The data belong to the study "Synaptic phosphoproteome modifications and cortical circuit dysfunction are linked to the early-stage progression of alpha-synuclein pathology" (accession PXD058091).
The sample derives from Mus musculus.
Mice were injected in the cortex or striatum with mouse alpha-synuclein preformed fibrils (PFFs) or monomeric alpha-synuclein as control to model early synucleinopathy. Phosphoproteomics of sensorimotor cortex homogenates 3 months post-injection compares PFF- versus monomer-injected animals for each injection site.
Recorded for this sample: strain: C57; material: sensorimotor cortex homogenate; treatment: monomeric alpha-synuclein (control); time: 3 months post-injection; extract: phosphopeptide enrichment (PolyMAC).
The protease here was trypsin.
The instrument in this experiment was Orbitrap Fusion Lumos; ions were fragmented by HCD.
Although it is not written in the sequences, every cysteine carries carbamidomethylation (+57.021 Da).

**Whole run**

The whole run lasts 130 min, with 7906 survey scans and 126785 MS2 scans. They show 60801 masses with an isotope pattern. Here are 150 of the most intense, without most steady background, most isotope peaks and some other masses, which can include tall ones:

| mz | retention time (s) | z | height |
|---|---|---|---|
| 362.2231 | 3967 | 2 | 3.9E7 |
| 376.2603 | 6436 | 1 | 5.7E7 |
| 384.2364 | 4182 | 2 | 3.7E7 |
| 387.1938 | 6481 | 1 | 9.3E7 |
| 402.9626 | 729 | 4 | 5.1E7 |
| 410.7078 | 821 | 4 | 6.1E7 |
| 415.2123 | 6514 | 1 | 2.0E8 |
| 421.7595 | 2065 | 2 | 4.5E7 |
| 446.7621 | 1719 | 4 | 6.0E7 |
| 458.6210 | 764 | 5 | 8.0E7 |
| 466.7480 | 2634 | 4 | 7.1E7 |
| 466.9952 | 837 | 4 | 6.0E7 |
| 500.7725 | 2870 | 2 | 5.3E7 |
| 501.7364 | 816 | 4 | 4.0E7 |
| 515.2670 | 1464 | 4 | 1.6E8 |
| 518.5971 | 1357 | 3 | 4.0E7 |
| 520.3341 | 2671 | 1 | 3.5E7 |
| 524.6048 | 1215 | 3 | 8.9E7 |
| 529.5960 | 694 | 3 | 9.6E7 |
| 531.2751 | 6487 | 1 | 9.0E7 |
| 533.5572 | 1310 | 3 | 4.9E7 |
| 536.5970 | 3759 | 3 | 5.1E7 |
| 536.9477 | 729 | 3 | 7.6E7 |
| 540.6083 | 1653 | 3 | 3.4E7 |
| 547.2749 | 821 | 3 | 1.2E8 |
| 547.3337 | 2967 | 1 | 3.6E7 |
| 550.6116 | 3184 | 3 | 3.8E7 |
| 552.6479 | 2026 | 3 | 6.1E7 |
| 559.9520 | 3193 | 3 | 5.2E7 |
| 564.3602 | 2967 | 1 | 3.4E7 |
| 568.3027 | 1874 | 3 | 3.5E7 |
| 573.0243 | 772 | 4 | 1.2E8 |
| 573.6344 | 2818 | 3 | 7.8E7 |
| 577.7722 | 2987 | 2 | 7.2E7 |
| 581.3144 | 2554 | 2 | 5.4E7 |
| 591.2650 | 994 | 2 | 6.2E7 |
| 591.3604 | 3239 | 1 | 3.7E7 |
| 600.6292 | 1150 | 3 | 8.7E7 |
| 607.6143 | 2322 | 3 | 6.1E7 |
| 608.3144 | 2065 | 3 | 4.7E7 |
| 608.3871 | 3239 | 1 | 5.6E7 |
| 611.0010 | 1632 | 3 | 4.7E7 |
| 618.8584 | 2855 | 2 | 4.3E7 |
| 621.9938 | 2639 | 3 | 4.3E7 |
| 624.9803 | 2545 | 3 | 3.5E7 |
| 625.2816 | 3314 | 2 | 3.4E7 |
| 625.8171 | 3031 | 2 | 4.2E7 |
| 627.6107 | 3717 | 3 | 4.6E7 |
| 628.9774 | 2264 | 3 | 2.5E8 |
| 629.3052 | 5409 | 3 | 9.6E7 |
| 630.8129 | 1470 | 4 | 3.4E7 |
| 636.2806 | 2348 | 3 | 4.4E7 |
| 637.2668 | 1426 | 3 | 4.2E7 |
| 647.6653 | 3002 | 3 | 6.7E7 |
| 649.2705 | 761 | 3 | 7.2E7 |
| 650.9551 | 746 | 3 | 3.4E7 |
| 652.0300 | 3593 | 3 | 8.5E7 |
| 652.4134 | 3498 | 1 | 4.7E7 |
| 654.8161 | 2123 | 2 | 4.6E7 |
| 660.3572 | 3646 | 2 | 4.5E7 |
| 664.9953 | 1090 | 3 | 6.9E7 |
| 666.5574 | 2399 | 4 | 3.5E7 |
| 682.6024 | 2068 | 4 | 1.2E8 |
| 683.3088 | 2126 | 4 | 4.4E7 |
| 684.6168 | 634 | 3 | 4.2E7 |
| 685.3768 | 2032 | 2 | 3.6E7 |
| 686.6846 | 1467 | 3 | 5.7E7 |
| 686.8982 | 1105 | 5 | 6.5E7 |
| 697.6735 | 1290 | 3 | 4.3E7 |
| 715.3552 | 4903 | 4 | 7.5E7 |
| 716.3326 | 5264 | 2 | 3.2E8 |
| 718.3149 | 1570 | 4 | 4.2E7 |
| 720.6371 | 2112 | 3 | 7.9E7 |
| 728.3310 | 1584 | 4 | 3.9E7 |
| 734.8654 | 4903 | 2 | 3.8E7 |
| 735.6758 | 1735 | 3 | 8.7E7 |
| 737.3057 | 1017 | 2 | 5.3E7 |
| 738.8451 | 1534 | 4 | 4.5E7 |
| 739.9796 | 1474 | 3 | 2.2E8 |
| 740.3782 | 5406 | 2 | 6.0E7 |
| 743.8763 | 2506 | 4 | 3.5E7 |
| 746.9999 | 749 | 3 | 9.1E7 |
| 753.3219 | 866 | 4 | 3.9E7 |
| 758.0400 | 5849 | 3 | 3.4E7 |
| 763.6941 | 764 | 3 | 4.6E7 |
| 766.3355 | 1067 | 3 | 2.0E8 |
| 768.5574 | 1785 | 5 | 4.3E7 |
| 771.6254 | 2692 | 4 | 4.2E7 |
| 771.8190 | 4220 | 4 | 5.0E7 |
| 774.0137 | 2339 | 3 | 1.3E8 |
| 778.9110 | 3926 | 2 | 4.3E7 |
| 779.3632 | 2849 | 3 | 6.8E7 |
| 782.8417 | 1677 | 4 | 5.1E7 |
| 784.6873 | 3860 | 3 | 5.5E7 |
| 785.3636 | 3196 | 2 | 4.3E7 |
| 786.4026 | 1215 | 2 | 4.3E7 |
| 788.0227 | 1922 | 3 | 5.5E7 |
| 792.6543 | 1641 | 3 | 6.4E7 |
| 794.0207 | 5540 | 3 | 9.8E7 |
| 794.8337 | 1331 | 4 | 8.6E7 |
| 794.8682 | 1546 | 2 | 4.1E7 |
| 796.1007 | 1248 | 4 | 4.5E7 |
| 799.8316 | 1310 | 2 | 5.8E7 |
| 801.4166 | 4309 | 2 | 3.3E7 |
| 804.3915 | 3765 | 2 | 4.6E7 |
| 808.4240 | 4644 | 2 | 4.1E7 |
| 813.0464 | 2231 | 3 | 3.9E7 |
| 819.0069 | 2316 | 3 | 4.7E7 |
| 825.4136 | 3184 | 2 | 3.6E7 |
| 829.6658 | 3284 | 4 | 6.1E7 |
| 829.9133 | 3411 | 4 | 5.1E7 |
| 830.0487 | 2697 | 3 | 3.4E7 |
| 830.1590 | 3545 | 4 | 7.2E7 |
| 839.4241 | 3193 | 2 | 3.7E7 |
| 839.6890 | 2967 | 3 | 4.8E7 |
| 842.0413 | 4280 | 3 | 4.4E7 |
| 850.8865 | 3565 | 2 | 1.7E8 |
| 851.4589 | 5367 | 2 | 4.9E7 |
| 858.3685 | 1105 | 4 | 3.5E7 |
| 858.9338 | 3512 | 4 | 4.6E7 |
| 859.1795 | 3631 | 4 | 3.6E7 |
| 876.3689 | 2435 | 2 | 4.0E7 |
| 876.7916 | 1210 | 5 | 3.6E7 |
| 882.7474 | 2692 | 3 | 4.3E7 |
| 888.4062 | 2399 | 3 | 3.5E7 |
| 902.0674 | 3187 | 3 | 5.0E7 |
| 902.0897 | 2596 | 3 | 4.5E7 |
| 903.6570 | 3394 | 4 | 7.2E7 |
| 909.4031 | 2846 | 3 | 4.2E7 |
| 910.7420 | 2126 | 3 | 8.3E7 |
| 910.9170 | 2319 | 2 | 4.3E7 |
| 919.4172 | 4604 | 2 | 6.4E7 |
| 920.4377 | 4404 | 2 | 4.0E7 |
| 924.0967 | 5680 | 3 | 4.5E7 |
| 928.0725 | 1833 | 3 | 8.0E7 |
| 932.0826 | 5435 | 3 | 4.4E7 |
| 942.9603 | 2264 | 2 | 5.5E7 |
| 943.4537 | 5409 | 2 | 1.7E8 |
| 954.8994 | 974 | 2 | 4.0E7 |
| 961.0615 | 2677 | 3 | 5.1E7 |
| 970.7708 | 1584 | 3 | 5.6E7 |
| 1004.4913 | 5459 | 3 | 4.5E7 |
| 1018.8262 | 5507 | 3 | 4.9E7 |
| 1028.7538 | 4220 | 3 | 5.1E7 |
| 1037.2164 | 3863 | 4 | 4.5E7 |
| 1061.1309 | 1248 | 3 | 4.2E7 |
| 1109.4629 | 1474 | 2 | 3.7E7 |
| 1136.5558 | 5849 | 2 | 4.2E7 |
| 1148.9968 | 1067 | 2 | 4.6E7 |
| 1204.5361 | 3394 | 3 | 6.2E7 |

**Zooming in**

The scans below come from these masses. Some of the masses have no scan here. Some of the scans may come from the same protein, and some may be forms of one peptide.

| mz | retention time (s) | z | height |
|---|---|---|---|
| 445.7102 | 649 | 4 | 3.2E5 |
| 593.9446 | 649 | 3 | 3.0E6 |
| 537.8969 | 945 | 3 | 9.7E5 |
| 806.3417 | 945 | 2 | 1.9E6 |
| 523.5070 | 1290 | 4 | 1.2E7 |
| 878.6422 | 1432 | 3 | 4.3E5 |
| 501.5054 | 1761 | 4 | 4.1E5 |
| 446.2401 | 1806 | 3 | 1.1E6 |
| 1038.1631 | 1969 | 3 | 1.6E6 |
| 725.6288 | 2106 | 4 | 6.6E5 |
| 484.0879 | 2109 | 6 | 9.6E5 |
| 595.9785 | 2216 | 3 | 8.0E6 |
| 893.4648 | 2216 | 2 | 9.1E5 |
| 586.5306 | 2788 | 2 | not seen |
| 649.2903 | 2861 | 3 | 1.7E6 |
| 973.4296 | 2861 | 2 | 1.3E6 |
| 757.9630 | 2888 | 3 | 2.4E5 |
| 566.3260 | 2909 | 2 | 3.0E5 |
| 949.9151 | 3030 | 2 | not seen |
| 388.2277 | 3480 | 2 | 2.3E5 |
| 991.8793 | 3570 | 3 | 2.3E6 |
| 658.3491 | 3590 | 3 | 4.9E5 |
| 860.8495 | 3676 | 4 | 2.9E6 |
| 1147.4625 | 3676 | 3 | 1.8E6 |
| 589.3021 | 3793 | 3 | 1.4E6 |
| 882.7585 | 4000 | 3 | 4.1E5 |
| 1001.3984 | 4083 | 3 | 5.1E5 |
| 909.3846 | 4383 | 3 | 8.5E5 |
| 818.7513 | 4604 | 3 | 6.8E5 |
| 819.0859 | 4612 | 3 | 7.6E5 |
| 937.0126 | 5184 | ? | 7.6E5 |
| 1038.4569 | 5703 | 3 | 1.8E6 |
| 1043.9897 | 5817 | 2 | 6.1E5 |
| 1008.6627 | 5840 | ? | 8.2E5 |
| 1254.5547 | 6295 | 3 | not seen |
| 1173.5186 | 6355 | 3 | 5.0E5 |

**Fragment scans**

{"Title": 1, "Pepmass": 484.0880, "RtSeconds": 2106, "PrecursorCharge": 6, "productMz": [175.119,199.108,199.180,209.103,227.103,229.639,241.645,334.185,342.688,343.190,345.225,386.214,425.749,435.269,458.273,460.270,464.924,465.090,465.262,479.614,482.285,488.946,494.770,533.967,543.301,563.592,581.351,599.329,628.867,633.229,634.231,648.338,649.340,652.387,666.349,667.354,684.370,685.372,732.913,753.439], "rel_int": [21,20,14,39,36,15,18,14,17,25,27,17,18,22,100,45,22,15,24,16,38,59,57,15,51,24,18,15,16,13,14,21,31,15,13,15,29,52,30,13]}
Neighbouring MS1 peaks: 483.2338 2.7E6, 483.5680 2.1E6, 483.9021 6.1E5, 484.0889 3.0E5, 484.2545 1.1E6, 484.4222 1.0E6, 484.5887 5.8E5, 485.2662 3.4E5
Annotated peaks: 175.119 y1 +R, 345.225 y3 +AV, 482.285 y4 +H, 241.645 y4++, 581.351 y5 +V, 652.387 y6 +A, 753.439 y7 +T, 425.749 y8++ +P, 209.103 b2 +AH, 732.913 b14++, 488.946 b14+++, 465.262 y4-NH3
Top hit: AHSAQIAKPIRPGHY[Phospho]PASSPTAVHAVR
How sure: more likely than not
Other contenders: AHSAQIAKPIRPGHYPASS[Phospho]PTAVHAVR - less likely
Too few site-determining ions to place the modification firmly.

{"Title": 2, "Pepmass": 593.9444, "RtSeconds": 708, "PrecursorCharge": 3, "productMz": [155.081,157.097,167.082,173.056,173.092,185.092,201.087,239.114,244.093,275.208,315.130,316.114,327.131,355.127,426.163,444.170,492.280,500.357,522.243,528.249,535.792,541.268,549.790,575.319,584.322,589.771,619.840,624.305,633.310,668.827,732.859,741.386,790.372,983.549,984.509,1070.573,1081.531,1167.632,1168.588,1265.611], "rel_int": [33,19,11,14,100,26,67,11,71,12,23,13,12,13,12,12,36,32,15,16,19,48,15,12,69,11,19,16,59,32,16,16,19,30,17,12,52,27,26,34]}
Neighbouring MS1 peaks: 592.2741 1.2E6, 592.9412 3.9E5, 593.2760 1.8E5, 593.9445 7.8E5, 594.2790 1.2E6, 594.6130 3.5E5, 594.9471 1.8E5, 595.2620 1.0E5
Annotated peaks: 275.208 y2 +KK, 500.357 y4 +PK, 1081.531 y9, 541.268 y9++, 1265.611 y11 +PS, 633.310 y11++, 668.827 y12++ +A, 732.859 y14++ +GA, 790.372 y15++ +D, 201.087 b2 +AE, 316.114 b3 +D, 444.170 b5 +GA, 983.549 y9-H3PO4, 492.280 y9-H3PO4++, 1070.573 y10-H3PO4, 535.792 y10-H3PO4++, 1167.632 y11-H3PO4, 584.322 y11-H3PO4++, 624.305 y11-H2O++, 619.840 y12-H3PO4++, 741.386 y15-H3PO4++, 355.127 b4-H2O, 426.163 b5-H2O, 173.092 a2, 157.097 internal PS-CO, 167.082 internal PS-H2O, 173.056 internal DG, 185.092 internal PS, 244.093 internal DGA, 315.130 internal DGAA
Top hit: AEDGAAPSPSSET[Phospho]PKKK
How sure: more likely than not
Other contenders: AEDGAAPSPSS[Phospho]ETPKKK - less likely; AEDGAAPSPS[Phospho]SETPKKK - less likely
Too few site-determining ions to place the modification firmly.

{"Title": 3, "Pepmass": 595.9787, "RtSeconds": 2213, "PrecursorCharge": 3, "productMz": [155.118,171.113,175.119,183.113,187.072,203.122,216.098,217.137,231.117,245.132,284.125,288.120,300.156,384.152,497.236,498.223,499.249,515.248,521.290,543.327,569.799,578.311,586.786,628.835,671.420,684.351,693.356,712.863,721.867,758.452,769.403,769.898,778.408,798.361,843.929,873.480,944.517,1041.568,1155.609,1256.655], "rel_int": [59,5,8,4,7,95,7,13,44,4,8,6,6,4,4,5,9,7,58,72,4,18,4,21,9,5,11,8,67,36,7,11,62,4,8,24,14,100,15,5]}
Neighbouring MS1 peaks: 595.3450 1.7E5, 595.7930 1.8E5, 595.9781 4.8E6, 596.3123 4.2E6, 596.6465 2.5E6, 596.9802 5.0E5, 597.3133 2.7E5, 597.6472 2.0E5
Annotated peaks: 175.119 y1 +R, 543.327 y5, 671.420 y6 +K, 758.452 y7 +S, 873.480 y8 +D, 944.517 y9 +A, 1041.568 y10 +P, 521.290 y10++, 1155.609 y11 +N, 578.311 y11++, 1256.655 y12 +T, 628.835 y12++, 693.356 y13++ +E, 721.867 y14++ +G, 778.408 y15++ +L, 843.929 y16++ +M, 231.117 b2 +VM, 569.799 y11-NH3++, 684.351 y13-H2O++, 712.863 y14-H2O++, 769.403 y15-H2O++, 769.898 y15-NH3++, 203.122 a2, 171.113 internal LG, 187.072 internal GE, 216.098 internal TN, 217.137 internal ML-CO, 245.132 internal ML, 284.125 internal PAD, 288.120 internal GET, 300.156 internal LGE, 499.249 internal PADSK
Top hit: VMLGETNPADSKPGTIR
How sure: almost certain

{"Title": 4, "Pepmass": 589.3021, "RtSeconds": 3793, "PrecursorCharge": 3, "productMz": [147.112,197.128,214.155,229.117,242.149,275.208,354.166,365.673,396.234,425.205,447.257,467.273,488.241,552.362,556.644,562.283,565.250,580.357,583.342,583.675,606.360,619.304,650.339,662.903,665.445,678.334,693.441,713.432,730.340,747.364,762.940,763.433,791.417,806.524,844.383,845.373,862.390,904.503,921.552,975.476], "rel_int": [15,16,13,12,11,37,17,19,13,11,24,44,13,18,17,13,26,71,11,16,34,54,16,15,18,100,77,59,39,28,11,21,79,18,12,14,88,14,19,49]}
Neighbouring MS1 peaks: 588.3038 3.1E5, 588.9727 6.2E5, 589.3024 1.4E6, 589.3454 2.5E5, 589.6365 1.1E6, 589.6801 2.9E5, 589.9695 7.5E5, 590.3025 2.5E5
Annotated peaks: 747.364 y7, 975.476 y9 +PM, 488.241 y9++, 565.250 b4, 678.334 b5 +L, 791.417 b6 +I, 730.340 y7-NH3, 365.673 y7-NH3++, 650.339 a5
Top hit: [Acetyl]-MLFMLIPMATGNQTR
How sure: highly likely

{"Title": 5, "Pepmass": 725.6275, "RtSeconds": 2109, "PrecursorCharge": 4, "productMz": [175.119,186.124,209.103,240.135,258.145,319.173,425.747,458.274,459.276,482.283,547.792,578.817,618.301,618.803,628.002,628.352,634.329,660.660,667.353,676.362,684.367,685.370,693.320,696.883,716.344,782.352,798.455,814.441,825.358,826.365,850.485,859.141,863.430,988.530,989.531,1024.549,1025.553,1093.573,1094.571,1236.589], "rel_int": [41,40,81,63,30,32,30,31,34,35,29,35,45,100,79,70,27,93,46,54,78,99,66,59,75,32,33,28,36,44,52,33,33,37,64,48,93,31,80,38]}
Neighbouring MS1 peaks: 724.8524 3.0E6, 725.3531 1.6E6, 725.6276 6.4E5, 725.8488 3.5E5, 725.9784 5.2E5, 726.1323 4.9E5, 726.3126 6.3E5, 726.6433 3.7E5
Annotated peaks: 175.119 y1 +R, 482.283 y4 +HAV, 850.485 y8, 425.747 y8++, 1024.549 y10 +SS, 209.103 b2 +AH, 716.344 b20+++
Top hit: AHSAQIAKPIRPGHY[Phospho]PASSPTAVHAVR
How sure: about even
Other contenders: AHS[Phospho]AQIAKPIRPGHYPASSPTAVHAVR - less likely; AHSAQIAKPIRPGHYPASS[Phospho]PTAVHAVR - less likely
Too few site-determining ions to place the modification firmly.

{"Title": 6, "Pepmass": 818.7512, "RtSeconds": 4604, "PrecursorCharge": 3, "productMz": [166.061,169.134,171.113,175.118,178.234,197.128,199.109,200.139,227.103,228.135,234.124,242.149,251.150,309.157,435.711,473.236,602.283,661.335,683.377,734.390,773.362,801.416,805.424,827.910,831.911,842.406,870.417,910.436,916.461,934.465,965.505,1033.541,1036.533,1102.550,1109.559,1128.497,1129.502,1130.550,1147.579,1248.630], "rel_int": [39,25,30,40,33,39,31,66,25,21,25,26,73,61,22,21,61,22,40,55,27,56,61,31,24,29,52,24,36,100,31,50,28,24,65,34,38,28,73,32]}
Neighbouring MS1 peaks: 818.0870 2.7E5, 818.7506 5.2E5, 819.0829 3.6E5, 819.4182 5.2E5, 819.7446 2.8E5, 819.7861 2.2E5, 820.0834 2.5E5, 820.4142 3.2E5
Annotated peaks: 734.390 y6, 805.424 y7 +A, 934.465 y8 +E, 1033.541 y9 +V, 1147.579 y10 +N, 1248.630 y11 +T, 200.139 b2 +AK, 801.416 b7, 1109.559 b10 +PPN, 916.461 y8-H2O, 1130.550 y10-NH3, 309.157 internal PPN, 602.283 internal PVFEE
Top hit: AKPVFEEPPNPTNVEASLQQMK
How sure: highly likely

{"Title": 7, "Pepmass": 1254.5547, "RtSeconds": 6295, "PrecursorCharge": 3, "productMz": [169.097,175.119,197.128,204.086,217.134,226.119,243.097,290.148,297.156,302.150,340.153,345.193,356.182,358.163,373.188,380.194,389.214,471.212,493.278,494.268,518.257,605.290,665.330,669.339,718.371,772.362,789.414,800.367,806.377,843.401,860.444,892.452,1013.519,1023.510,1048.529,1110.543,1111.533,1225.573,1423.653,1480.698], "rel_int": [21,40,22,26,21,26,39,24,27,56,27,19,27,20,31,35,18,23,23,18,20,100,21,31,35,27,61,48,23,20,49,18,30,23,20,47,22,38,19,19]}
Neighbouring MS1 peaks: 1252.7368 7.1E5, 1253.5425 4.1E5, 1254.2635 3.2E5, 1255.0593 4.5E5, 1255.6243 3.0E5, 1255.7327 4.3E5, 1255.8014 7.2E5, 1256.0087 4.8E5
Annotated peaks: 175.119 y1 +R, 290.148 y2 +D, 389.214 y3 +V, 518.257 y4 +E, 605.290 y5 +S, 718.371 y6 +I, 789.414 y7 +A, 860.444 y8 +A, 1023.510 y9 +Y, 1110.543 y10 +S, 1225.573 y11 +D, 1423.653 y13 +PT, 1480.698 y14 +G, 1048.529 b12-H2O
Top hit: RAAGGPDAVDGVMNGEYYQESNGPTDSYAAISEVDR
How sure: highly likely

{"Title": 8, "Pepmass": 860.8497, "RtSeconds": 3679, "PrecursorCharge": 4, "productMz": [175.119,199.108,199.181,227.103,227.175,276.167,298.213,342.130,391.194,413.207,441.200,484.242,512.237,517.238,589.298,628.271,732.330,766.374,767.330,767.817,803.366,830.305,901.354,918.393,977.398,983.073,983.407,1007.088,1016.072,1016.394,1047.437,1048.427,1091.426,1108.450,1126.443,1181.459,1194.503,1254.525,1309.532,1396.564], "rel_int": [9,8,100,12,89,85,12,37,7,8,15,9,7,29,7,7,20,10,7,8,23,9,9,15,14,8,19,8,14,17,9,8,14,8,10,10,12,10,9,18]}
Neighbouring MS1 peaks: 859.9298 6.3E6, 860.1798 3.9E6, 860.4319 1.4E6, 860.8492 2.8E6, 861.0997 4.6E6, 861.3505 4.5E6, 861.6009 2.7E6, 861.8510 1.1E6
Annotated peaks: 175.119 y1 +R, 276.167 y2 +T, 391.194 y3 +D, 830.305 y7, 227.175 b2 +LL, 298.213 b3 +A, 517.238 y5-H3PO4, 732.330 y7-H3PO4, 803.366 y8-H3PO4, 918.393 y9-H3PO4, 1047.437 y10-H3PO4, 1194.503 y11-H3PO4, 1309.532 y12-H3PO4, 1396.564 y13-H3PO4, 1091.426 y19-H3PO4++, 199.181 a2, 199.108 internal PE-CO, 227.103 internal PE, 342.130 internal PED, 441.200 internal PEDV
Top hit: LLAPEDVKQS[Phospho]PDEFCHSDFEDASQGS[Phospho]DTR
How sure: highly likely

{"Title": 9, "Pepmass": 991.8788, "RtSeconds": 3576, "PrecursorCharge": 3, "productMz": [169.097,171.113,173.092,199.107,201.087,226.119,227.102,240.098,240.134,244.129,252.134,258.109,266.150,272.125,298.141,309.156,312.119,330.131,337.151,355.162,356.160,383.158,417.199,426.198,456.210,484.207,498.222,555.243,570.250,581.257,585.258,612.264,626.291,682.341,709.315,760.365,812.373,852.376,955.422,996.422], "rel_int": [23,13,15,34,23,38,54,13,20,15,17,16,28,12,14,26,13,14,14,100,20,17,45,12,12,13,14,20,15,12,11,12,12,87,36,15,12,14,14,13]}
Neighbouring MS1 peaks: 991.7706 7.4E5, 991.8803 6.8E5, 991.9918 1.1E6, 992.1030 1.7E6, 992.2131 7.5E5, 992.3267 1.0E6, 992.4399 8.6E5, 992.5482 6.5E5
Annotated peaks: 201.087 b2 +AE, 258.109 b3 +G, 355.162 b4 +P, 426.198 b5 +A, 240.098 b3-H2O, 337.151 b4-H2O, 173.092 a2, 226.119 internal GPA, 240.134 internal PAA
Top hit: AEGPAAALEPRALGCRLSLVLRPSGQQR
How sure: about even

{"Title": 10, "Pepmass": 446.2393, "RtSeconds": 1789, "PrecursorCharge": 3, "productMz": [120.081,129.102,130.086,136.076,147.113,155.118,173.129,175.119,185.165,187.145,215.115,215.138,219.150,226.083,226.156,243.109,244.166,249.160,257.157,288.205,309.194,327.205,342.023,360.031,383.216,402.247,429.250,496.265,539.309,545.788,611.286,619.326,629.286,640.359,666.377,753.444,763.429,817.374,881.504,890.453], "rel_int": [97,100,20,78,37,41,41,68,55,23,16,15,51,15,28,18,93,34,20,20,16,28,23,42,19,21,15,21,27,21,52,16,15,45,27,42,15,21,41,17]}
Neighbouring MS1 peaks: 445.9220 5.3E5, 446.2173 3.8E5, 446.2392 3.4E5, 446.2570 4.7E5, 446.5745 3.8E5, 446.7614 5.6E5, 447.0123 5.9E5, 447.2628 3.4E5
Annotated peaks: 147.113 y1 +K, 244.166 y2 +P, 890.453 y7, 545.788 y9++ +TV, 619.326 y10++ +F, 129.102 y1-H2O, 130.086 y1-NH3, 226.156 y2-H2O, 327.205 y3-H3PO4, 429.250 b4-H2O, 219.150 a2, 120.081 imm F
Top hit: VFTVSHIKT[Phospho]PK
How sure: highly likely
Other contenders: VFTVS[Phospho]HIKTPK - less likely
Too few site-determining ions to place the modification firmly.
Probably co-isolated: VLNQQLTNHIR, 3+, precursor 445.92. Ions: 175.119 y1, 288.205 y2, 539.309 y4, 640.359 y5, 753.444 y6, 881.504 y7

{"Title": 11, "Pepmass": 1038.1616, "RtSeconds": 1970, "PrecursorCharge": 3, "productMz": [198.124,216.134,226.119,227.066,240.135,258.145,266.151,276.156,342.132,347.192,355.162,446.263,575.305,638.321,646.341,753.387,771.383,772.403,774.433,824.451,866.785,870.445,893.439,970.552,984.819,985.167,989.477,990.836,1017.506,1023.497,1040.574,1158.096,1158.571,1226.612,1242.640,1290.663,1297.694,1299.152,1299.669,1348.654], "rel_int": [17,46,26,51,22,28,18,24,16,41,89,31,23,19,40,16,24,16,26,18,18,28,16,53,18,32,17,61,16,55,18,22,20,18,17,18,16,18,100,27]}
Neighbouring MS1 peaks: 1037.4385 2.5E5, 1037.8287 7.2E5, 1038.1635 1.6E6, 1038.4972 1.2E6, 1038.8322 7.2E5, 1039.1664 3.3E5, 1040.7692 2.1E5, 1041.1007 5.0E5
Annotated peaks: 276.156 y2 +EK, 446.263 y4 +GL, 575.305 y5 +E, 258.145 y2-H2O
Top hit: S[Phospho]PESQLFSIEDIQEVRM[Oxidation]GHRTEGLEK as its M+1 isotope
How sure: about even

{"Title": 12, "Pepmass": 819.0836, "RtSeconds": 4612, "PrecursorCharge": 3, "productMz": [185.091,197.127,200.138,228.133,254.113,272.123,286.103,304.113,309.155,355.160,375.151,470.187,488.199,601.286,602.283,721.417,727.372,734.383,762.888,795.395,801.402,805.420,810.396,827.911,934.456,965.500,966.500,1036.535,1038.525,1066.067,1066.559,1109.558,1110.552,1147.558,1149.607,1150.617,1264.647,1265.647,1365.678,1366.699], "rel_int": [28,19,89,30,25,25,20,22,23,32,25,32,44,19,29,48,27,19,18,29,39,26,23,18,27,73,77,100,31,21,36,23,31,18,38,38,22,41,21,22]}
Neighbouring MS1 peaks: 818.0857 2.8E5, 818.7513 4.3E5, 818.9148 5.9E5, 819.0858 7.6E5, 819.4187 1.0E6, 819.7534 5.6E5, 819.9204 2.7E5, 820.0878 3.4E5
Annotated peaks: 734.383 y6, 805.420 y7 +A, 934.456 y8 +E, 200.138 b2 +AK, 801.402 b7, 1109.558 b10 +PPN
Top hit: AKPVFEEPPNPTNVEASLQQMK as its M+1 isotope
How sure: more likely than not
Other contenders: AKPVFEEPPN[Deamidated]PTNVEASLQQMK - less likely; AKPVFEEPPNPTN[Deamidated]VEASLQQMK - less likely

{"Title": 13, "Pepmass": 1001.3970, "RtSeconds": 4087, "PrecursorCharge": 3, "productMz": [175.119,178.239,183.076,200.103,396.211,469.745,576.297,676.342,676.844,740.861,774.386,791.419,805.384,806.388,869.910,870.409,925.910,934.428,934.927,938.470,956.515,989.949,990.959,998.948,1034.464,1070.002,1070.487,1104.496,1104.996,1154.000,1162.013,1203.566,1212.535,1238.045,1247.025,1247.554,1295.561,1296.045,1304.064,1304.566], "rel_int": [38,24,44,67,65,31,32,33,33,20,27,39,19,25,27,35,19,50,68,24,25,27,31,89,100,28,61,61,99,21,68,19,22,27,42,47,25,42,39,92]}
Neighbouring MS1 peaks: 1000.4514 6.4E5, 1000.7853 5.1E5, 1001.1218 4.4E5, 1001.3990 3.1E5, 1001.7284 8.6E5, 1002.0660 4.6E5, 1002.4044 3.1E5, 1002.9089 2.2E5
Annotated peaks: 175.119 y1 +R, 791.419 y6, 396.211 y6++, 469.745 y7++ +F, 576.297 y10++ +AAA, 676.342 y12++ +AE, 740.861 y13++ +E, 805.384 y14++ +E, 869.910 y15++ +E, 934.428 y16++ +E, 998.948 y17++ +E, 1034.464 y18++ +A, 200.103 b2 +AQ, 774.386 y6-NH3, 925.910 y16-NH3++, 989.949 y17-H2O++, 1104.496 y20-H3PO4++, 1162.013 y21-H3PO4++, 1212.535 y22-H3PO4++, 183.076 b2-NH3, 676.844 y12++ iso1, 870.409 y15++ iso1, 934.927 y16++ iso1, 1104.996 y20-H3PO4++ iso1
Top hit: AQNS[Phospho]TDS[Phospho]AAEEEEEAEAAAFPEAYRR
How sure: highly likely
Other contenders: AQNST[Phospho]DS[Phospho]AAEEEEEAEAAAFPEAYRR - less likely
Too few site-determining ions to place the modification firmly.

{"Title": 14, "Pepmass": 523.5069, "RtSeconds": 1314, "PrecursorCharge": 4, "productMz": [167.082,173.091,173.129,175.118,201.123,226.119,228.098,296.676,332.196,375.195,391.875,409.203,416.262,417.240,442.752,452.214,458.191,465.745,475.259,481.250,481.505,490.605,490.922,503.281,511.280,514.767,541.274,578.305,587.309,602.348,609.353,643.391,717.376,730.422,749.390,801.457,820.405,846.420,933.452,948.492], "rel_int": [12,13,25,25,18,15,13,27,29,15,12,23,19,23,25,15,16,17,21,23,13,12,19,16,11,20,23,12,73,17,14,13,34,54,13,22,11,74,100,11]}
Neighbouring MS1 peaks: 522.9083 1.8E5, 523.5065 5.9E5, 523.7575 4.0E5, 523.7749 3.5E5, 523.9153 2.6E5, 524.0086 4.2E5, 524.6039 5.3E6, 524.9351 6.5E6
Annotated peaks: 417.240 y7++, 948.492 y8 +D, 587.309 y10++ +PQ, 391.875 y10+++, 465.745 y8-H2O++, 578.305 y10-H2O++, 820.405 b9-H3PO4
Top hit: APTAALS[Phospho]PEPQDSKEDVKK
How sure: about even

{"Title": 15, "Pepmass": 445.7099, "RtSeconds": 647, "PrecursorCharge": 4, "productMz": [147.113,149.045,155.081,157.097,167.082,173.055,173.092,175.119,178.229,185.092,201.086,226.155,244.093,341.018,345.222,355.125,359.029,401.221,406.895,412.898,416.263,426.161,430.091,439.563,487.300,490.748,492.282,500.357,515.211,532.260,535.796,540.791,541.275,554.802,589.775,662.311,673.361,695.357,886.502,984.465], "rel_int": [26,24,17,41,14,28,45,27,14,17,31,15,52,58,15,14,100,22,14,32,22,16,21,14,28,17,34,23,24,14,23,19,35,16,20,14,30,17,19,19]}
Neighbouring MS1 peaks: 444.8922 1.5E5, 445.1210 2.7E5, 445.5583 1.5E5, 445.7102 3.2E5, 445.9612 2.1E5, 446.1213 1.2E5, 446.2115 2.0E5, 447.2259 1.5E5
Annotated peaks: 147.113 y1 +K, 500.357 y4 +PKK, 984.465 y8, 541.275 y9++ +P, 201.086 b2 +AE, 515.211 b6, 886.502 y8-H3PO4, 492.282 y9-H3PO4++, 532.260 y9-H2O++, 535.796 y10-H3PO4++, 355.125 b4-H2O, 426.161 b5-H2O, 173.092 a2, 244.093 internal DGA
Top hit: AEDGAAPSPSSET[Phospho]PKKK
How sure: about even
Other contenders: AEDGAAPSPSS[Phospho]ETPKKK - less likely; AEDGAAPSPS[Phospho]SETPKKK - less likely
Too few site-determining ions to place the modification firmly.

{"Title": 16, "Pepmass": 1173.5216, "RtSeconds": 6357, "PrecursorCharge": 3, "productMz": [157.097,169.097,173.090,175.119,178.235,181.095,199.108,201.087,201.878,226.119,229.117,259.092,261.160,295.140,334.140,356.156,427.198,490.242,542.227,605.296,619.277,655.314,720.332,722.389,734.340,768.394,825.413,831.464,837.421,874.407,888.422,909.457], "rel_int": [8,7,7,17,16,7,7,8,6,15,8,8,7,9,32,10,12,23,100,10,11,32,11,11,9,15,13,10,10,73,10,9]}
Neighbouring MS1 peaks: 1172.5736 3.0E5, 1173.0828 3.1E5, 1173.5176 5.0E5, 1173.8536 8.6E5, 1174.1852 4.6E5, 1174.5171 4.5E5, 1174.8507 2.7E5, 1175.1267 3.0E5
Annotated peaks: 175.119 y1 +R, 490.242 y3 +WE, 619.277 y4 +E, 720.332 y5 +T, 874.407 y7 +PG, 356.156 b3 +[Gln->pyro-Glu]-QPF, 427.198 b4 +A, 542.227 b5 +D, 655.314 b6 +L, 768.394 b7 +I, 825.413 b8 +G, 181.095 a2, 173.090 internal AE-CO, 201.087 internal AE, 229.117 internal DL, 259.092 internal EE, 334.140 internal FAD
Top hit: [Gln->pyro-Glu]-QPFADLIGYVAAEEAFVNDIDESS[Phospho]PGTEWER
How sure: more likely than not
Other contenders: [Gln->pyro-Glu]-QPFADLIGYVAAEEAFVNDIDES[Phospho]SPGTEWER - less likely
Too few site-determining ions to place the modification firmly.

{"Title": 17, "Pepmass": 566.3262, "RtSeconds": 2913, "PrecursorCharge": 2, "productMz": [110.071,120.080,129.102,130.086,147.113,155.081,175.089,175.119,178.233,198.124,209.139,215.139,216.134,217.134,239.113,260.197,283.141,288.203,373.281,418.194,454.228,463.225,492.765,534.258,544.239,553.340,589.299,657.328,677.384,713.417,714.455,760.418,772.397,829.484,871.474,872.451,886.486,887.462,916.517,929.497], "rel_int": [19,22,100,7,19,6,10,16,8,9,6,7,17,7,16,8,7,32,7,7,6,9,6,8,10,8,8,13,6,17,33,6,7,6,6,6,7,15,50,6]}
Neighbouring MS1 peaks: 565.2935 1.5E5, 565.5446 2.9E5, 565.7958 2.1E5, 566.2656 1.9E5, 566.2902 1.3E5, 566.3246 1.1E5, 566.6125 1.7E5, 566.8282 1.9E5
Annotated peaks: 147.113 y1 +K, 260.197 y2 +L, 373.281 y3 +L, 714.455 y6 +PIM, 829.484 y7 +D, 916.517 y8 +S, 216.134 b2 +SK, 418.194 b4 +SD, 872.451 b8, 129.102 y1-H2O, 130.086 y1-NH3, 198.124 b2-H2O
Top hit: SKSDPIMLLK
How sure: almost certain

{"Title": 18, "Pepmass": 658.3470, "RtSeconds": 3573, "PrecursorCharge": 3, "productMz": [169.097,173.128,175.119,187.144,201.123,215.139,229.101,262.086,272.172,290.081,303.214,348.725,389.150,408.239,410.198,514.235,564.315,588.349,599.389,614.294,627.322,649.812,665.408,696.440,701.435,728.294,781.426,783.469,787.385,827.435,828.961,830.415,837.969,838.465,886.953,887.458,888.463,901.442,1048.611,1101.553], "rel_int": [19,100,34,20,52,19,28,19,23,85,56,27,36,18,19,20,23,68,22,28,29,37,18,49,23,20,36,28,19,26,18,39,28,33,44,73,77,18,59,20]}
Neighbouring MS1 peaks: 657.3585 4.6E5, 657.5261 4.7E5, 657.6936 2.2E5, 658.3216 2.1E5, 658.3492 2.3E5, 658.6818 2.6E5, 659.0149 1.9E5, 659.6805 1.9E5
Annotated peaks: 175.119 y1 +R, 272.172 y2 +P, 599.389 y5 +TII, 696.440 y6 +P, 348.725 y6++, 783.469 y7 +S, 1048.611 y10 +PPA, 830.415 y15++, 886.953 y16++ +I, 201.123 b2 +SL, 781.426 y15-H3PO4++, 837.969 y16-H3PO4++, 827.435 b8-H3PO4, 173.128 a2, 169.097 internal PA, 187.144 internal TI-CO, 215.139 internal TI, 838.465 y16-H3PO4++ iso1, 887.458 y16++ iso1
Top hit: SLISNRSS[Phospho]PPASPTIIPR
How sure: more likely than not
Other contenders: SLISNRS[Phospho]SPPASPTIIPR - less likely
Too few site-determining ions to place the modification firmly.

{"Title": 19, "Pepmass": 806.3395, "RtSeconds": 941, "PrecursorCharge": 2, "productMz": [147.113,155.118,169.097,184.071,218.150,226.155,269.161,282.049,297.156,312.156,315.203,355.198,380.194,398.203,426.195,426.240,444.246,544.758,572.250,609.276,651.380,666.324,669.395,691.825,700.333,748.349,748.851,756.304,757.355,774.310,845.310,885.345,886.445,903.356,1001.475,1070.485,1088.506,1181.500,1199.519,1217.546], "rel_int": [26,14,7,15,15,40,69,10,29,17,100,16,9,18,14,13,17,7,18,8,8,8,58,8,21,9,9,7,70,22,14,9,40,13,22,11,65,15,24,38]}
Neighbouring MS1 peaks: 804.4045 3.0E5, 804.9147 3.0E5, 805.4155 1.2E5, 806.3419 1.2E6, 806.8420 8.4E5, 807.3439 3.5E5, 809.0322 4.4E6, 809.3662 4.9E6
Annotated peaks: 147.113 y1 +K, 218.150 y2 +A, 315.203 y3 +P, 444.246 y4 +E, 669.395 y6 +PK, 886.445 y8 +GC, 1001.475 y9 +D, 1088.506 y10 +S, 544.758 y10++, 1217.546 y11 +E, 609.276 y11++, 282.049 b3 +GGS[Phospho], 426.240 y4-H2O, 651.380 y6-H2O, 1070.485 y10-H2O, 700.333 y13-H3PO4++, 184.071 b3-H3PO4, 297.156 b4-H3PO4, 426.195 b5-H3PO4, 845.310 b9-H3PO4, 757.355 precursor-H3PO4++, 169.097 internal PA, 226.155 internal PK, 355.198 internal PKE
Top hit: GGS[Phospho]LESDGCPKEPAK
How sure: almost certain

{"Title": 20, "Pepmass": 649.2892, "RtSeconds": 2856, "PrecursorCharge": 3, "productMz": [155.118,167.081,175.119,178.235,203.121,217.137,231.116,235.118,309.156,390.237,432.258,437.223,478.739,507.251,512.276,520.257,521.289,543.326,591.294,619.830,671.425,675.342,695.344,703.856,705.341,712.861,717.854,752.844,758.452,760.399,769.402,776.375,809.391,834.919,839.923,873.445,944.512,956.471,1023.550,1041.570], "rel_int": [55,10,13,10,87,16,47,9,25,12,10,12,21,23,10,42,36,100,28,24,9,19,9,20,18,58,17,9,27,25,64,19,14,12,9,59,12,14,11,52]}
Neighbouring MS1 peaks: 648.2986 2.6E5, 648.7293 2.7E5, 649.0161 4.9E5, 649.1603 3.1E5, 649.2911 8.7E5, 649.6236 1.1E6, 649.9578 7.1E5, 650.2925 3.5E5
Relative to scan 3, the neutral mass is about 159.93 Da heavier. The peaks in common include scan 3's b2, y1, y5 and y6.
Annotated peaks: 175.119 y1 +R, 543.326 y5, 671.425 y6 +K, 231.116 b2 +VM, 1023.550 y10-H3PO4, 512.276 y10-H3PO4++, 752.844 y14-H3PO4++, 809.391 y15-H3PO4++, 203.121 a2
Top hit: VMLGET[Phospho]NPADS[Phospho]KPGTIR
How sure: highly likely

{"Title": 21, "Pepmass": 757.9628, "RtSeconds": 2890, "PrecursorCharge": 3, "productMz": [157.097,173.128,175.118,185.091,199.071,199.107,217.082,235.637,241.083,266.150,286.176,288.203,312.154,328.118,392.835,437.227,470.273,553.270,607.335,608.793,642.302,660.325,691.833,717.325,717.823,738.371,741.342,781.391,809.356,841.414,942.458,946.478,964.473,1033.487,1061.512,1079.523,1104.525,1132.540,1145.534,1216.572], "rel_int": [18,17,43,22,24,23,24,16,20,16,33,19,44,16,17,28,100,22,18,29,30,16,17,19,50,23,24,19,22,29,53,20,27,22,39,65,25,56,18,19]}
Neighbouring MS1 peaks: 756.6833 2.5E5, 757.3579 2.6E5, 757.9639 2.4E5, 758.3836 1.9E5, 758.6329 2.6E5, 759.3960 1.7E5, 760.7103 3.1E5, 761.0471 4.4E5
Annotated peaks: 175.118 y1 +R, 470.273 y4 +PPT, 235.637 y4++, 607.335 y5 +H, 738.371 y6 +M, 964.473 y8 +PE, 217.082 b2 +ES, 1033.487 y9-H3PO4, 1104.525 y10-H3PO4, 199.071 b2-H2O, 312.154 b3-H2O
Top hit: ESLEPS[Phospho]SMEAS[Phospho]PEMHPPTR
How sure: about even
Other contenders: ESLEPSS[Phospho]MEAS[Phospho]PEMHPPTR - less likely; ES[Phospho]LEPSSMEAS[Phospho]PEMHPPTR - less likely
Too few site-determining ions to place the modification firmly.

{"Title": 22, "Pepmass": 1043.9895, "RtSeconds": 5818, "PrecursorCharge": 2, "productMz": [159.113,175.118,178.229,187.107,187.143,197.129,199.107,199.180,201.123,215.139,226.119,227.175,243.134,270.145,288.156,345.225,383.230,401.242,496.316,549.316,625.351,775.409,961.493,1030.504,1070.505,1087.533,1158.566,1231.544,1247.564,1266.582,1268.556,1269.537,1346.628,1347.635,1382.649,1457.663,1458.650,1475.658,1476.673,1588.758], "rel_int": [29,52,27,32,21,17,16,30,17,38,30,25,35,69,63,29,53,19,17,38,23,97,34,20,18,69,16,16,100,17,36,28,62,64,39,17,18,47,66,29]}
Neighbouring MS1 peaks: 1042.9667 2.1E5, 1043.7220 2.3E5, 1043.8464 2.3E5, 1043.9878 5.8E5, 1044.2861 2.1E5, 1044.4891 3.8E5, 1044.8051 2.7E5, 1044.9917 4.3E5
Annotated peaks: 175.118 y1 +R, 345.225 y3 +GL, 549.316 y5 +GF, 775.409 y7 +PE, 961.493 y8 +W, 187.107 b2 +SV, 288.156 b3 +T, 401.242 b4 +L, 1030.504 y9-H3PO4, 1087.533 y10-H3PO4, 1247.564 y11-H3PO4, 1346.628 y12-H3PO4, 1475.658 y13-H3PO4, 1588.758 y14-H3PO4, 270.145 b3-H2O, 383.230 b4-H2O, 496.316 b5-H2O, 625.351 b6-H2O, 159.113 a2, 187.143 internal TL-CO, 197.129 internal TL-H2O, 199.180 internal LL-CO, 201.123 internal VT, 215.139 internal TL, 227.175 internal LL, 243.134 internal LE, 1347.635 y12-H3PO4 iso1, 1476.673 y13-H3PO4 iso1
Top hit: SVTLLEVCGS[Phospho]WPEGFGLR
How sure: almost certain

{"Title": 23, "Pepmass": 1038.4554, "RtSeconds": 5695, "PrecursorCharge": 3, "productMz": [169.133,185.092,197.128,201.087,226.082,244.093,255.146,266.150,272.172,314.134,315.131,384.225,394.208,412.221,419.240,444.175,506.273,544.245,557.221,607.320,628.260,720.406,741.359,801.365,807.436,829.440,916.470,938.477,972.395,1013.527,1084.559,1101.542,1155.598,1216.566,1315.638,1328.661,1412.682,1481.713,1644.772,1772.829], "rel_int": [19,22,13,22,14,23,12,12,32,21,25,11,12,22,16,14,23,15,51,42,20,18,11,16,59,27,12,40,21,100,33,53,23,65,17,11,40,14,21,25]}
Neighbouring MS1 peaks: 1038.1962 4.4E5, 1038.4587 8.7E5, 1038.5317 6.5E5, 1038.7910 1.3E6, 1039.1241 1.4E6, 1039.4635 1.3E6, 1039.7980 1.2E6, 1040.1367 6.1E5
Annotated peaks: 272.172 y2 +PR, 419.240 y3 +F, 506.273 y4 +S, 607.320 y5 +T, 720.406 y6 +I, 807.436 y7 +S, 938.477 y8 +M, 1101.542 y9 +Y, 1216.566 y10 +D, 1315.638 y11 +V, 1412.682 y12 +P, 185.092 b2 +[Acetyl]-AA, 314.134 b3 +E, 557.221 b5 +NE, 628.260 b6 +A, 972.395 b9 +SQE, 255.146 y2-NH3, 1481.713 y13-H3PO4, 741.359 y13-H3PO4++, 1644.772 y14-H3PO4, 1772.829 y16-H3PO4, 169.133 internal PV-CO, 197.128 internal PV, 201.087 internal AE, 226.082 internal EN-H2O, 244.093 internal EN, 315.131 internal AEN, 444.175 internal AENE
Top hit: [Acetyl]-AAENEASQESALGAYS[Phospho]PVDYMSITSFPR
How sure: almost certain

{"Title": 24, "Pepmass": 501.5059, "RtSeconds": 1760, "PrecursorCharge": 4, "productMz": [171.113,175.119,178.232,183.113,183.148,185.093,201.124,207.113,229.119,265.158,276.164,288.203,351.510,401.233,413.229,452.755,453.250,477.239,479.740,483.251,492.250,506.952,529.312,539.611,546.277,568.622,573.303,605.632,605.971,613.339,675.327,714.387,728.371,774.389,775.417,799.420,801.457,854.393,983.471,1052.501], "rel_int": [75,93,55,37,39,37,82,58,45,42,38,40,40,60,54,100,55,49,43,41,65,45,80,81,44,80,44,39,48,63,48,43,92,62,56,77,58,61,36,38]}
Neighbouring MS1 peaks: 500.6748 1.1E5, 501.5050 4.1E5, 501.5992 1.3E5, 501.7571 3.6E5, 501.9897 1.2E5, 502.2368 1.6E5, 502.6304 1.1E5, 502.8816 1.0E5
Annotated peaks: 175.119 y1 +R, 276.164 y2 +T, 413.229 y3 +H, 207.113 y3++, 613.339 y5 +SI, 728.371 y6 +D, 799.420 y7 +A, 983.471 y9 +PS, 492.250 y9++, 568.622 y15+++, 171.113 b2 +GL, 483.251 y9-H2O++, 1052.501 y10-H2O
Top hit: GLES[Phospho]PLKKSPSADSIHTR
How sure: about even
Other contenders: GLESPLKKS[Phospho]PSADSIHTR - about even
Too few site-determining ions to place the modification firmly.

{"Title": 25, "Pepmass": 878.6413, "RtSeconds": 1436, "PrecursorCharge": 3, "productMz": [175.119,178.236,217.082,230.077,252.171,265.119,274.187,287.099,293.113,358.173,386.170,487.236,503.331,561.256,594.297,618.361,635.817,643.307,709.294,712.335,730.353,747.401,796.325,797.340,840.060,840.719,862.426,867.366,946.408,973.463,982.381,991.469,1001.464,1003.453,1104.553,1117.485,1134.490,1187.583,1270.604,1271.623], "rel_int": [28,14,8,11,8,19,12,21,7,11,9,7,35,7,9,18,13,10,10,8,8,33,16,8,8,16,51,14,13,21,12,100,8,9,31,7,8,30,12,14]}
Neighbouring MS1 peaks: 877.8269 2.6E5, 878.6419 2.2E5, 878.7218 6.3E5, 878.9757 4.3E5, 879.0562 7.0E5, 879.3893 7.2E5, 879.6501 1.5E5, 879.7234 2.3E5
Annotated peaks: 175.119 y1 +R, 709.294 y6, 796.325 y7 +S, 867.366 y8 +A, 982.381 y9 +D, 293.113 b2 +YE, 265.119 a2
Top hit: YES[Phospho]YGMHSDDDANSDASSACSER
How sure: less likely
Other contenders: YESY[Phospho]GMHSDDDANSDASSACSER - less likely; YESYGMHSDDDANS[Phospho]DASSACSER - less likely; YESYGMHS[Phospho]DDDANSDASSACSER - less likely
Too few site-determining ions to place the modification firmly.

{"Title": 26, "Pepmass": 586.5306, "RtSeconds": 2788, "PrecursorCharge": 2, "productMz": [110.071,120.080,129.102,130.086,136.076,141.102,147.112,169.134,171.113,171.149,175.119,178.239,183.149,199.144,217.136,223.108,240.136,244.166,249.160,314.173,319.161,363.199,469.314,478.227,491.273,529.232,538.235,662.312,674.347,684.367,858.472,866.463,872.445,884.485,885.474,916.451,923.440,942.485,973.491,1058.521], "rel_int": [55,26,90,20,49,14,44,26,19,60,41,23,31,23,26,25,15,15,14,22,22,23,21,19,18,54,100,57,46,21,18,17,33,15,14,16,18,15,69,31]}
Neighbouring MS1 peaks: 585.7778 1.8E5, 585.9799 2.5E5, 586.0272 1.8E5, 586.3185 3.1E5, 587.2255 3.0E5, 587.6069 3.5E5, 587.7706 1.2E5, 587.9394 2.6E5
Annotated peaks: -
Top hit: no reliable match
Several fragments fit a peptide of similar m/z: IGRIEDVTPIPSDSTR, 3+, precursor 585.98. Ions: 171.113 b2, 175.119 y1, 363.199 y3, 478.227 y4, 662.312 y6, 684.367 b6, 872.445 y8, 884.485 b8, 973.491 y9

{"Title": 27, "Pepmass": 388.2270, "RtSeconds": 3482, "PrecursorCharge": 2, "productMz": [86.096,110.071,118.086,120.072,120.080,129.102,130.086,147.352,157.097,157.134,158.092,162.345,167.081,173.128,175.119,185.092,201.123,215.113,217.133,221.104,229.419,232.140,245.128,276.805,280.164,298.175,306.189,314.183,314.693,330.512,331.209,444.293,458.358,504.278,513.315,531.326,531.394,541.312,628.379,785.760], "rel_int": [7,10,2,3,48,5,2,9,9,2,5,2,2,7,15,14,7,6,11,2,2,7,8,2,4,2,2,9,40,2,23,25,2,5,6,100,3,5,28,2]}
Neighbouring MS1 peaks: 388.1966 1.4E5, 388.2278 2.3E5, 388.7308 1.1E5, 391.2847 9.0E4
Annotated peaks: 175.119 y1 +R, 232.140 y2 +G, 331.209 y3 +V, 444.293 y4 +L, 531.326 y5 +S, 158.092 y1-NH3, 215.113 y2-NH3, 314.183 y3-NH3, 513.315 y5-H2O, 129.102 internal VG-CO, 157.097 internal VG, 173.128 internal LS-CO, 201.123 internal LS, 86.096 imm L/I
Top hit: MLSLVGR
How sure: highly likely

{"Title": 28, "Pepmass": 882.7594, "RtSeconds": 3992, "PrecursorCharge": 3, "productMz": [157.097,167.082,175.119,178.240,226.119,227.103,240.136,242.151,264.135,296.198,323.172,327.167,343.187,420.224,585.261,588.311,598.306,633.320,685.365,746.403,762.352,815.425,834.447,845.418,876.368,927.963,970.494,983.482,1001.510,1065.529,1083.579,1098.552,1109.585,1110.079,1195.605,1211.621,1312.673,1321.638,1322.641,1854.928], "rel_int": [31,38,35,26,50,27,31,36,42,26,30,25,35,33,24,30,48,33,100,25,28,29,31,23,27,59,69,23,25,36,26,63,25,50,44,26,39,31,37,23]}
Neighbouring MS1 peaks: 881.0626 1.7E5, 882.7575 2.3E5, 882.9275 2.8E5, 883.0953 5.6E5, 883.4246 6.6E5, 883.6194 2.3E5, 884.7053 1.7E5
Annotated peaks: 175.119 y1 +R, 588.311 y5, 685.365 y6 +P, 343.187 y6++, 1001.510 y10, 1098.552 y11 +P, 1195.605 y12 +P, 598.306 y12++, 585.261 b8, 420.224 y8-H2O++, 983.482 y10-H2O, 1321.638 y14-H3PO4, 1110.079 y23-H3PO4++, 296.198 internal PVV, 323.172 internal PPQ, 327.167 internal GATP, 1322.641 y14-H3PO4 iso1
Top hit: GGGASSPAPVVFTVGS[Phospho]PPSGATPPQSTR
How sure: more likely than not
Other contenders: GGGASSPAPVVFT[Phospho]VGSPPSGATPPQSTR - less likely
Too few site-determining ions to place the modification firmly.

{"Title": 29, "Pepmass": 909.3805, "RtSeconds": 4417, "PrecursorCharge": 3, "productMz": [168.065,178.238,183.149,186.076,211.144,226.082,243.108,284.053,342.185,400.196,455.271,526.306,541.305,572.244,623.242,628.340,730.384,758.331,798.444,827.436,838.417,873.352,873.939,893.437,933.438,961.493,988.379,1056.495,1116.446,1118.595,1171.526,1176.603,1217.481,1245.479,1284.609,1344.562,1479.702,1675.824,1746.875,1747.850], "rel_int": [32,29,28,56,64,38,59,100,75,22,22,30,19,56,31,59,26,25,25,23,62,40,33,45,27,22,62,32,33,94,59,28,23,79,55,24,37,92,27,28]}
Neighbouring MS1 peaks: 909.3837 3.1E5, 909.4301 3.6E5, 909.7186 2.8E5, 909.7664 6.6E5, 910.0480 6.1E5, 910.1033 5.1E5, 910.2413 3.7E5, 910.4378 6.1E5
Annotated peaks: 400.196 b4, 572.244 b6 +GD, 758.331 b7 +W, 873.352 b8 +D, 988.379 b9 +D, 1116.446 b10 +Q, 1245.479 b11 +E, 623.242 b11++, 1344.562 b12 +V, 893.437 y8-H3PO4, 1056.495 y9-H3PO4, 1171.526 y10-H3PO4, 1284.609 y11-H3PO4, 1217.481 a11
Top hit: GRADGDWDDQEVLDYFSDKES[Phospho]AK
How sure: more likely than not
Other contenders: GRADGDWDDQEVLDYFS[Phospho]DKESAK - less likely
Too few site-determining ions to place the modification firmly.

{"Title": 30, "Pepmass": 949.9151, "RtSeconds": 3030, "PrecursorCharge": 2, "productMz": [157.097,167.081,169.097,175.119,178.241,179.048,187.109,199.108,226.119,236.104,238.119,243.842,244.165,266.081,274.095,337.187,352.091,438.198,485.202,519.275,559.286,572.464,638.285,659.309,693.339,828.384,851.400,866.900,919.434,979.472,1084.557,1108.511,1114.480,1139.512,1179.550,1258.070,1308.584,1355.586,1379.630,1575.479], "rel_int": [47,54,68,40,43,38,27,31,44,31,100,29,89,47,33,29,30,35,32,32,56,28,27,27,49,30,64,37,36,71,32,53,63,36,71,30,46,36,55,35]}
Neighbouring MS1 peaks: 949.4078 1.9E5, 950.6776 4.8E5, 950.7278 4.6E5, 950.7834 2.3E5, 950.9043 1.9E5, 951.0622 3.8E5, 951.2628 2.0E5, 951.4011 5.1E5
Annotated peaks: 244.165 y2 +PK, 519.275 y5 +TSS, 693.339 y7 +SS, 851.400 y9 +SA, 979.472 y11 +GA, 1108.511 y12 +E, 1179.550 y13 +A, 1308.584 y14 +E, 1379.630 y15 +A, 352.091 b3 +PSS[Phospho], 167.081 b2-H2O, 157.097 a2
Top hit: PSS[Phospho]PAAEAEGASASSTSSPK
How sure: about even
Other contenders: PS[Phospho]SPAAEAEGASASSTSSPK - about even
Too few site-determining ions to place the modification firmly.

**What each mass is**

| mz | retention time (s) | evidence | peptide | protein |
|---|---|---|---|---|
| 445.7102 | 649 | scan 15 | AEDGAAPSPSSET[Phospho]PKKK (site uncertain) | Marcks |
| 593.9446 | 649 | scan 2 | AEDGAAPSPSSET[Phospho]PKKK (site uncertain) | Marcks |
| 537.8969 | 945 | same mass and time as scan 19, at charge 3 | GGS[Phospho]LESDGCPKEPAK | Mecp2 |
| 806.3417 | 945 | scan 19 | GGS[Phospho]LESDGCPKEPAK | Mecp2 |
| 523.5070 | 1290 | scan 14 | APTAALS[Phospho]PEPQDSKEDVKK (uncertain) | Safb (or a close relative), if the peptide is right |
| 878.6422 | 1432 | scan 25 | YES[Phospho]YGMHSDDDANSDASSACSER (site uncertain) | Clasp2 |
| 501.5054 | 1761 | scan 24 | GLES[Phospho]PLKKSPSADSIHTR (site uncertain) | Inpp5f |
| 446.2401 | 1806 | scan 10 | VFTVSHIKT[Phospho]PK (site uncertain) | Sv2b |
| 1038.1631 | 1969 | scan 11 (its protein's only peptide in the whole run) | S[Phospho]PESQLFSIEDIQEVRM[Oxidation]GHRTEGLEK as its M+1 isotope (uncertain) | Plcd1, if the peptide is right (rests on one peptide) |
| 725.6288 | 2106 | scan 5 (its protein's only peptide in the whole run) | AHSAQIAKPIRPGHY[Phospho]PASSPTAVHAVR (only a guess) | Kif5c, if the peptide is right (rests on one peptide) |
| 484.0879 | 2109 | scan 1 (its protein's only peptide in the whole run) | AHSAQIAKPIRPGHY[Phospho]PASSPTAVHAVR (site uncertain) | Kif5c (rests on one peptide) |
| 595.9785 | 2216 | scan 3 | VMLGETNPADSKPGTIR | Nme1 (or a close relative) |
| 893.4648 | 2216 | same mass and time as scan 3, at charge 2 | VMLGETNPADSKPGTIR | Nme1 (or a close relative) |
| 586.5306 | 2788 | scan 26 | no label | - |
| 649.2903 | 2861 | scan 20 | VMLGET[Phospho]NPADS[Phospho]KPGTIR | Nme1 (or a close relative) |
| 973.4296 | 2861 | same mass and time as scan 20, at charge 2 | VMLGET[Phospho]NPADS[Phospho]KPGTIR | Nme1 (or a close relative) |
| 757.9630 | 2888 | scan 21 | ESLEPS[Phospho]SMEAS[Phospho]PEMHPPTR (site uncertain) | Begain |
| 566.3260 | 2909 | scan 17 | SKSDPIMLLK | Pdha1 |
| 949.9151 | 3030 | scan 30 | PSS[Phospho]PAAEAEGASASSTSSPK (site uncertain) | Marcks |
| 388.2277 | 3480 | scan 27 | MLSLVGR | Atp5f1b |
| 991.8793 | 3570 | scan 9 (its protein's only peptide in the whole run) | AEGPAAALEPRALGCRLSLVLRPSGQQR (uncertain) | C2cd4b, if the peptide is right (rests on one peptide) |
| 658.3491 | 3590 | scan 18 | SLISNRSS[Phospho]PPASPTIIPR (site uncertain) | Map3k9 |
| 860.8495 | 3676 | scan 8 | LLAPEDVKQS[Phospho]PDEFCHSDFEDASQGS[Phospho]DTR | Kctd16 |
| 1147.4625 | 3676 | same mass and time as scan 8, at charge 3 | LLAPEDVKQS[Phospho]PDEFCHSDFEDASQGS[Phospho]DTR | Kctd16 |
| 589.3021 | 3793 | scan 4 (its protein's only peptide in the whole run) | [Acetyl]-MLFMLIPMATGNQTR | Or10a5 (rests on one peptide) |
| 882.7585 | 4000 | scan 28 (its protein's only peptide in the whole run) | GGGASSPAPVVFTVGS[Phospho]PPSGATPPQSTR (site uncertain) | Ulk1 (rests on one peptide) |
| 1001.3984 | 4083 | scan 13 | AQNS[Phospho]TDS[Phospho]AAEEEEEAEAAAFPEAYRR (site uncertain) | Begain |
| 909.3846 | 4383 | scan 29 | GRADGDWDDQEVLDYFSDKES[Phospho]AK (site uncertain) | Bclaf1 |
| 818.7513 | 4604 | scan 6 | AKPVFEEPPNPTNVEASLQQMK | Tmod2 |
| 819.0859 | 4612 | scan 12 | AKPVFEEPPNPTNVEASLQQMK as its M+1 isotope (modification uncertain) | Tmod2 |
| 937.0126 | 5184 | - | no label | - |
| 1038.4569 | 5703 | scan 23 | [Acetyl]-AAENEASQESALGAYS[Phospho]PVDYMSITSFPR | Ggt7 |
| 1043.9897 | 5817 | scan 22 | SVTLLEVCGS[Phospho]WPEGFGLR | Bcas3 |
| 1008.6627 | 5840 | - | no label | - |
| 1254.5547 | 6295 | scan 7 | RAAGGPDAVDGVMNGEYYQESNGPTDSYAAISEVDR | Clta |
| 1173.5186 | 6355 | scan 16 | [Gln->pyro-Glu]-QPFADLIGYVAAEEAFVNDIDESS[Phospho]PGTEWER (site uncertain) | Clta |

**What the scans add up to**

- Scans 2, 15 and 30: 2 peptides of Myristoylated alanine-rich C-kinase substrate (Marcks, P26645). These scans cover residues 111-147 of its 309 residues.
- Scans 7 and 16: 2 peptides of Clathrin light chain A (Clta, O08585). These scans cover residues 66-101 and 170-200 of its 235 residues.
- Scans 13 and 21: 2 peptides of Brain-enriched guanylate kinase-associated protein (Begain, Q68EF6). These scans cover residues 259-284 and 550-568 of its 600 residues.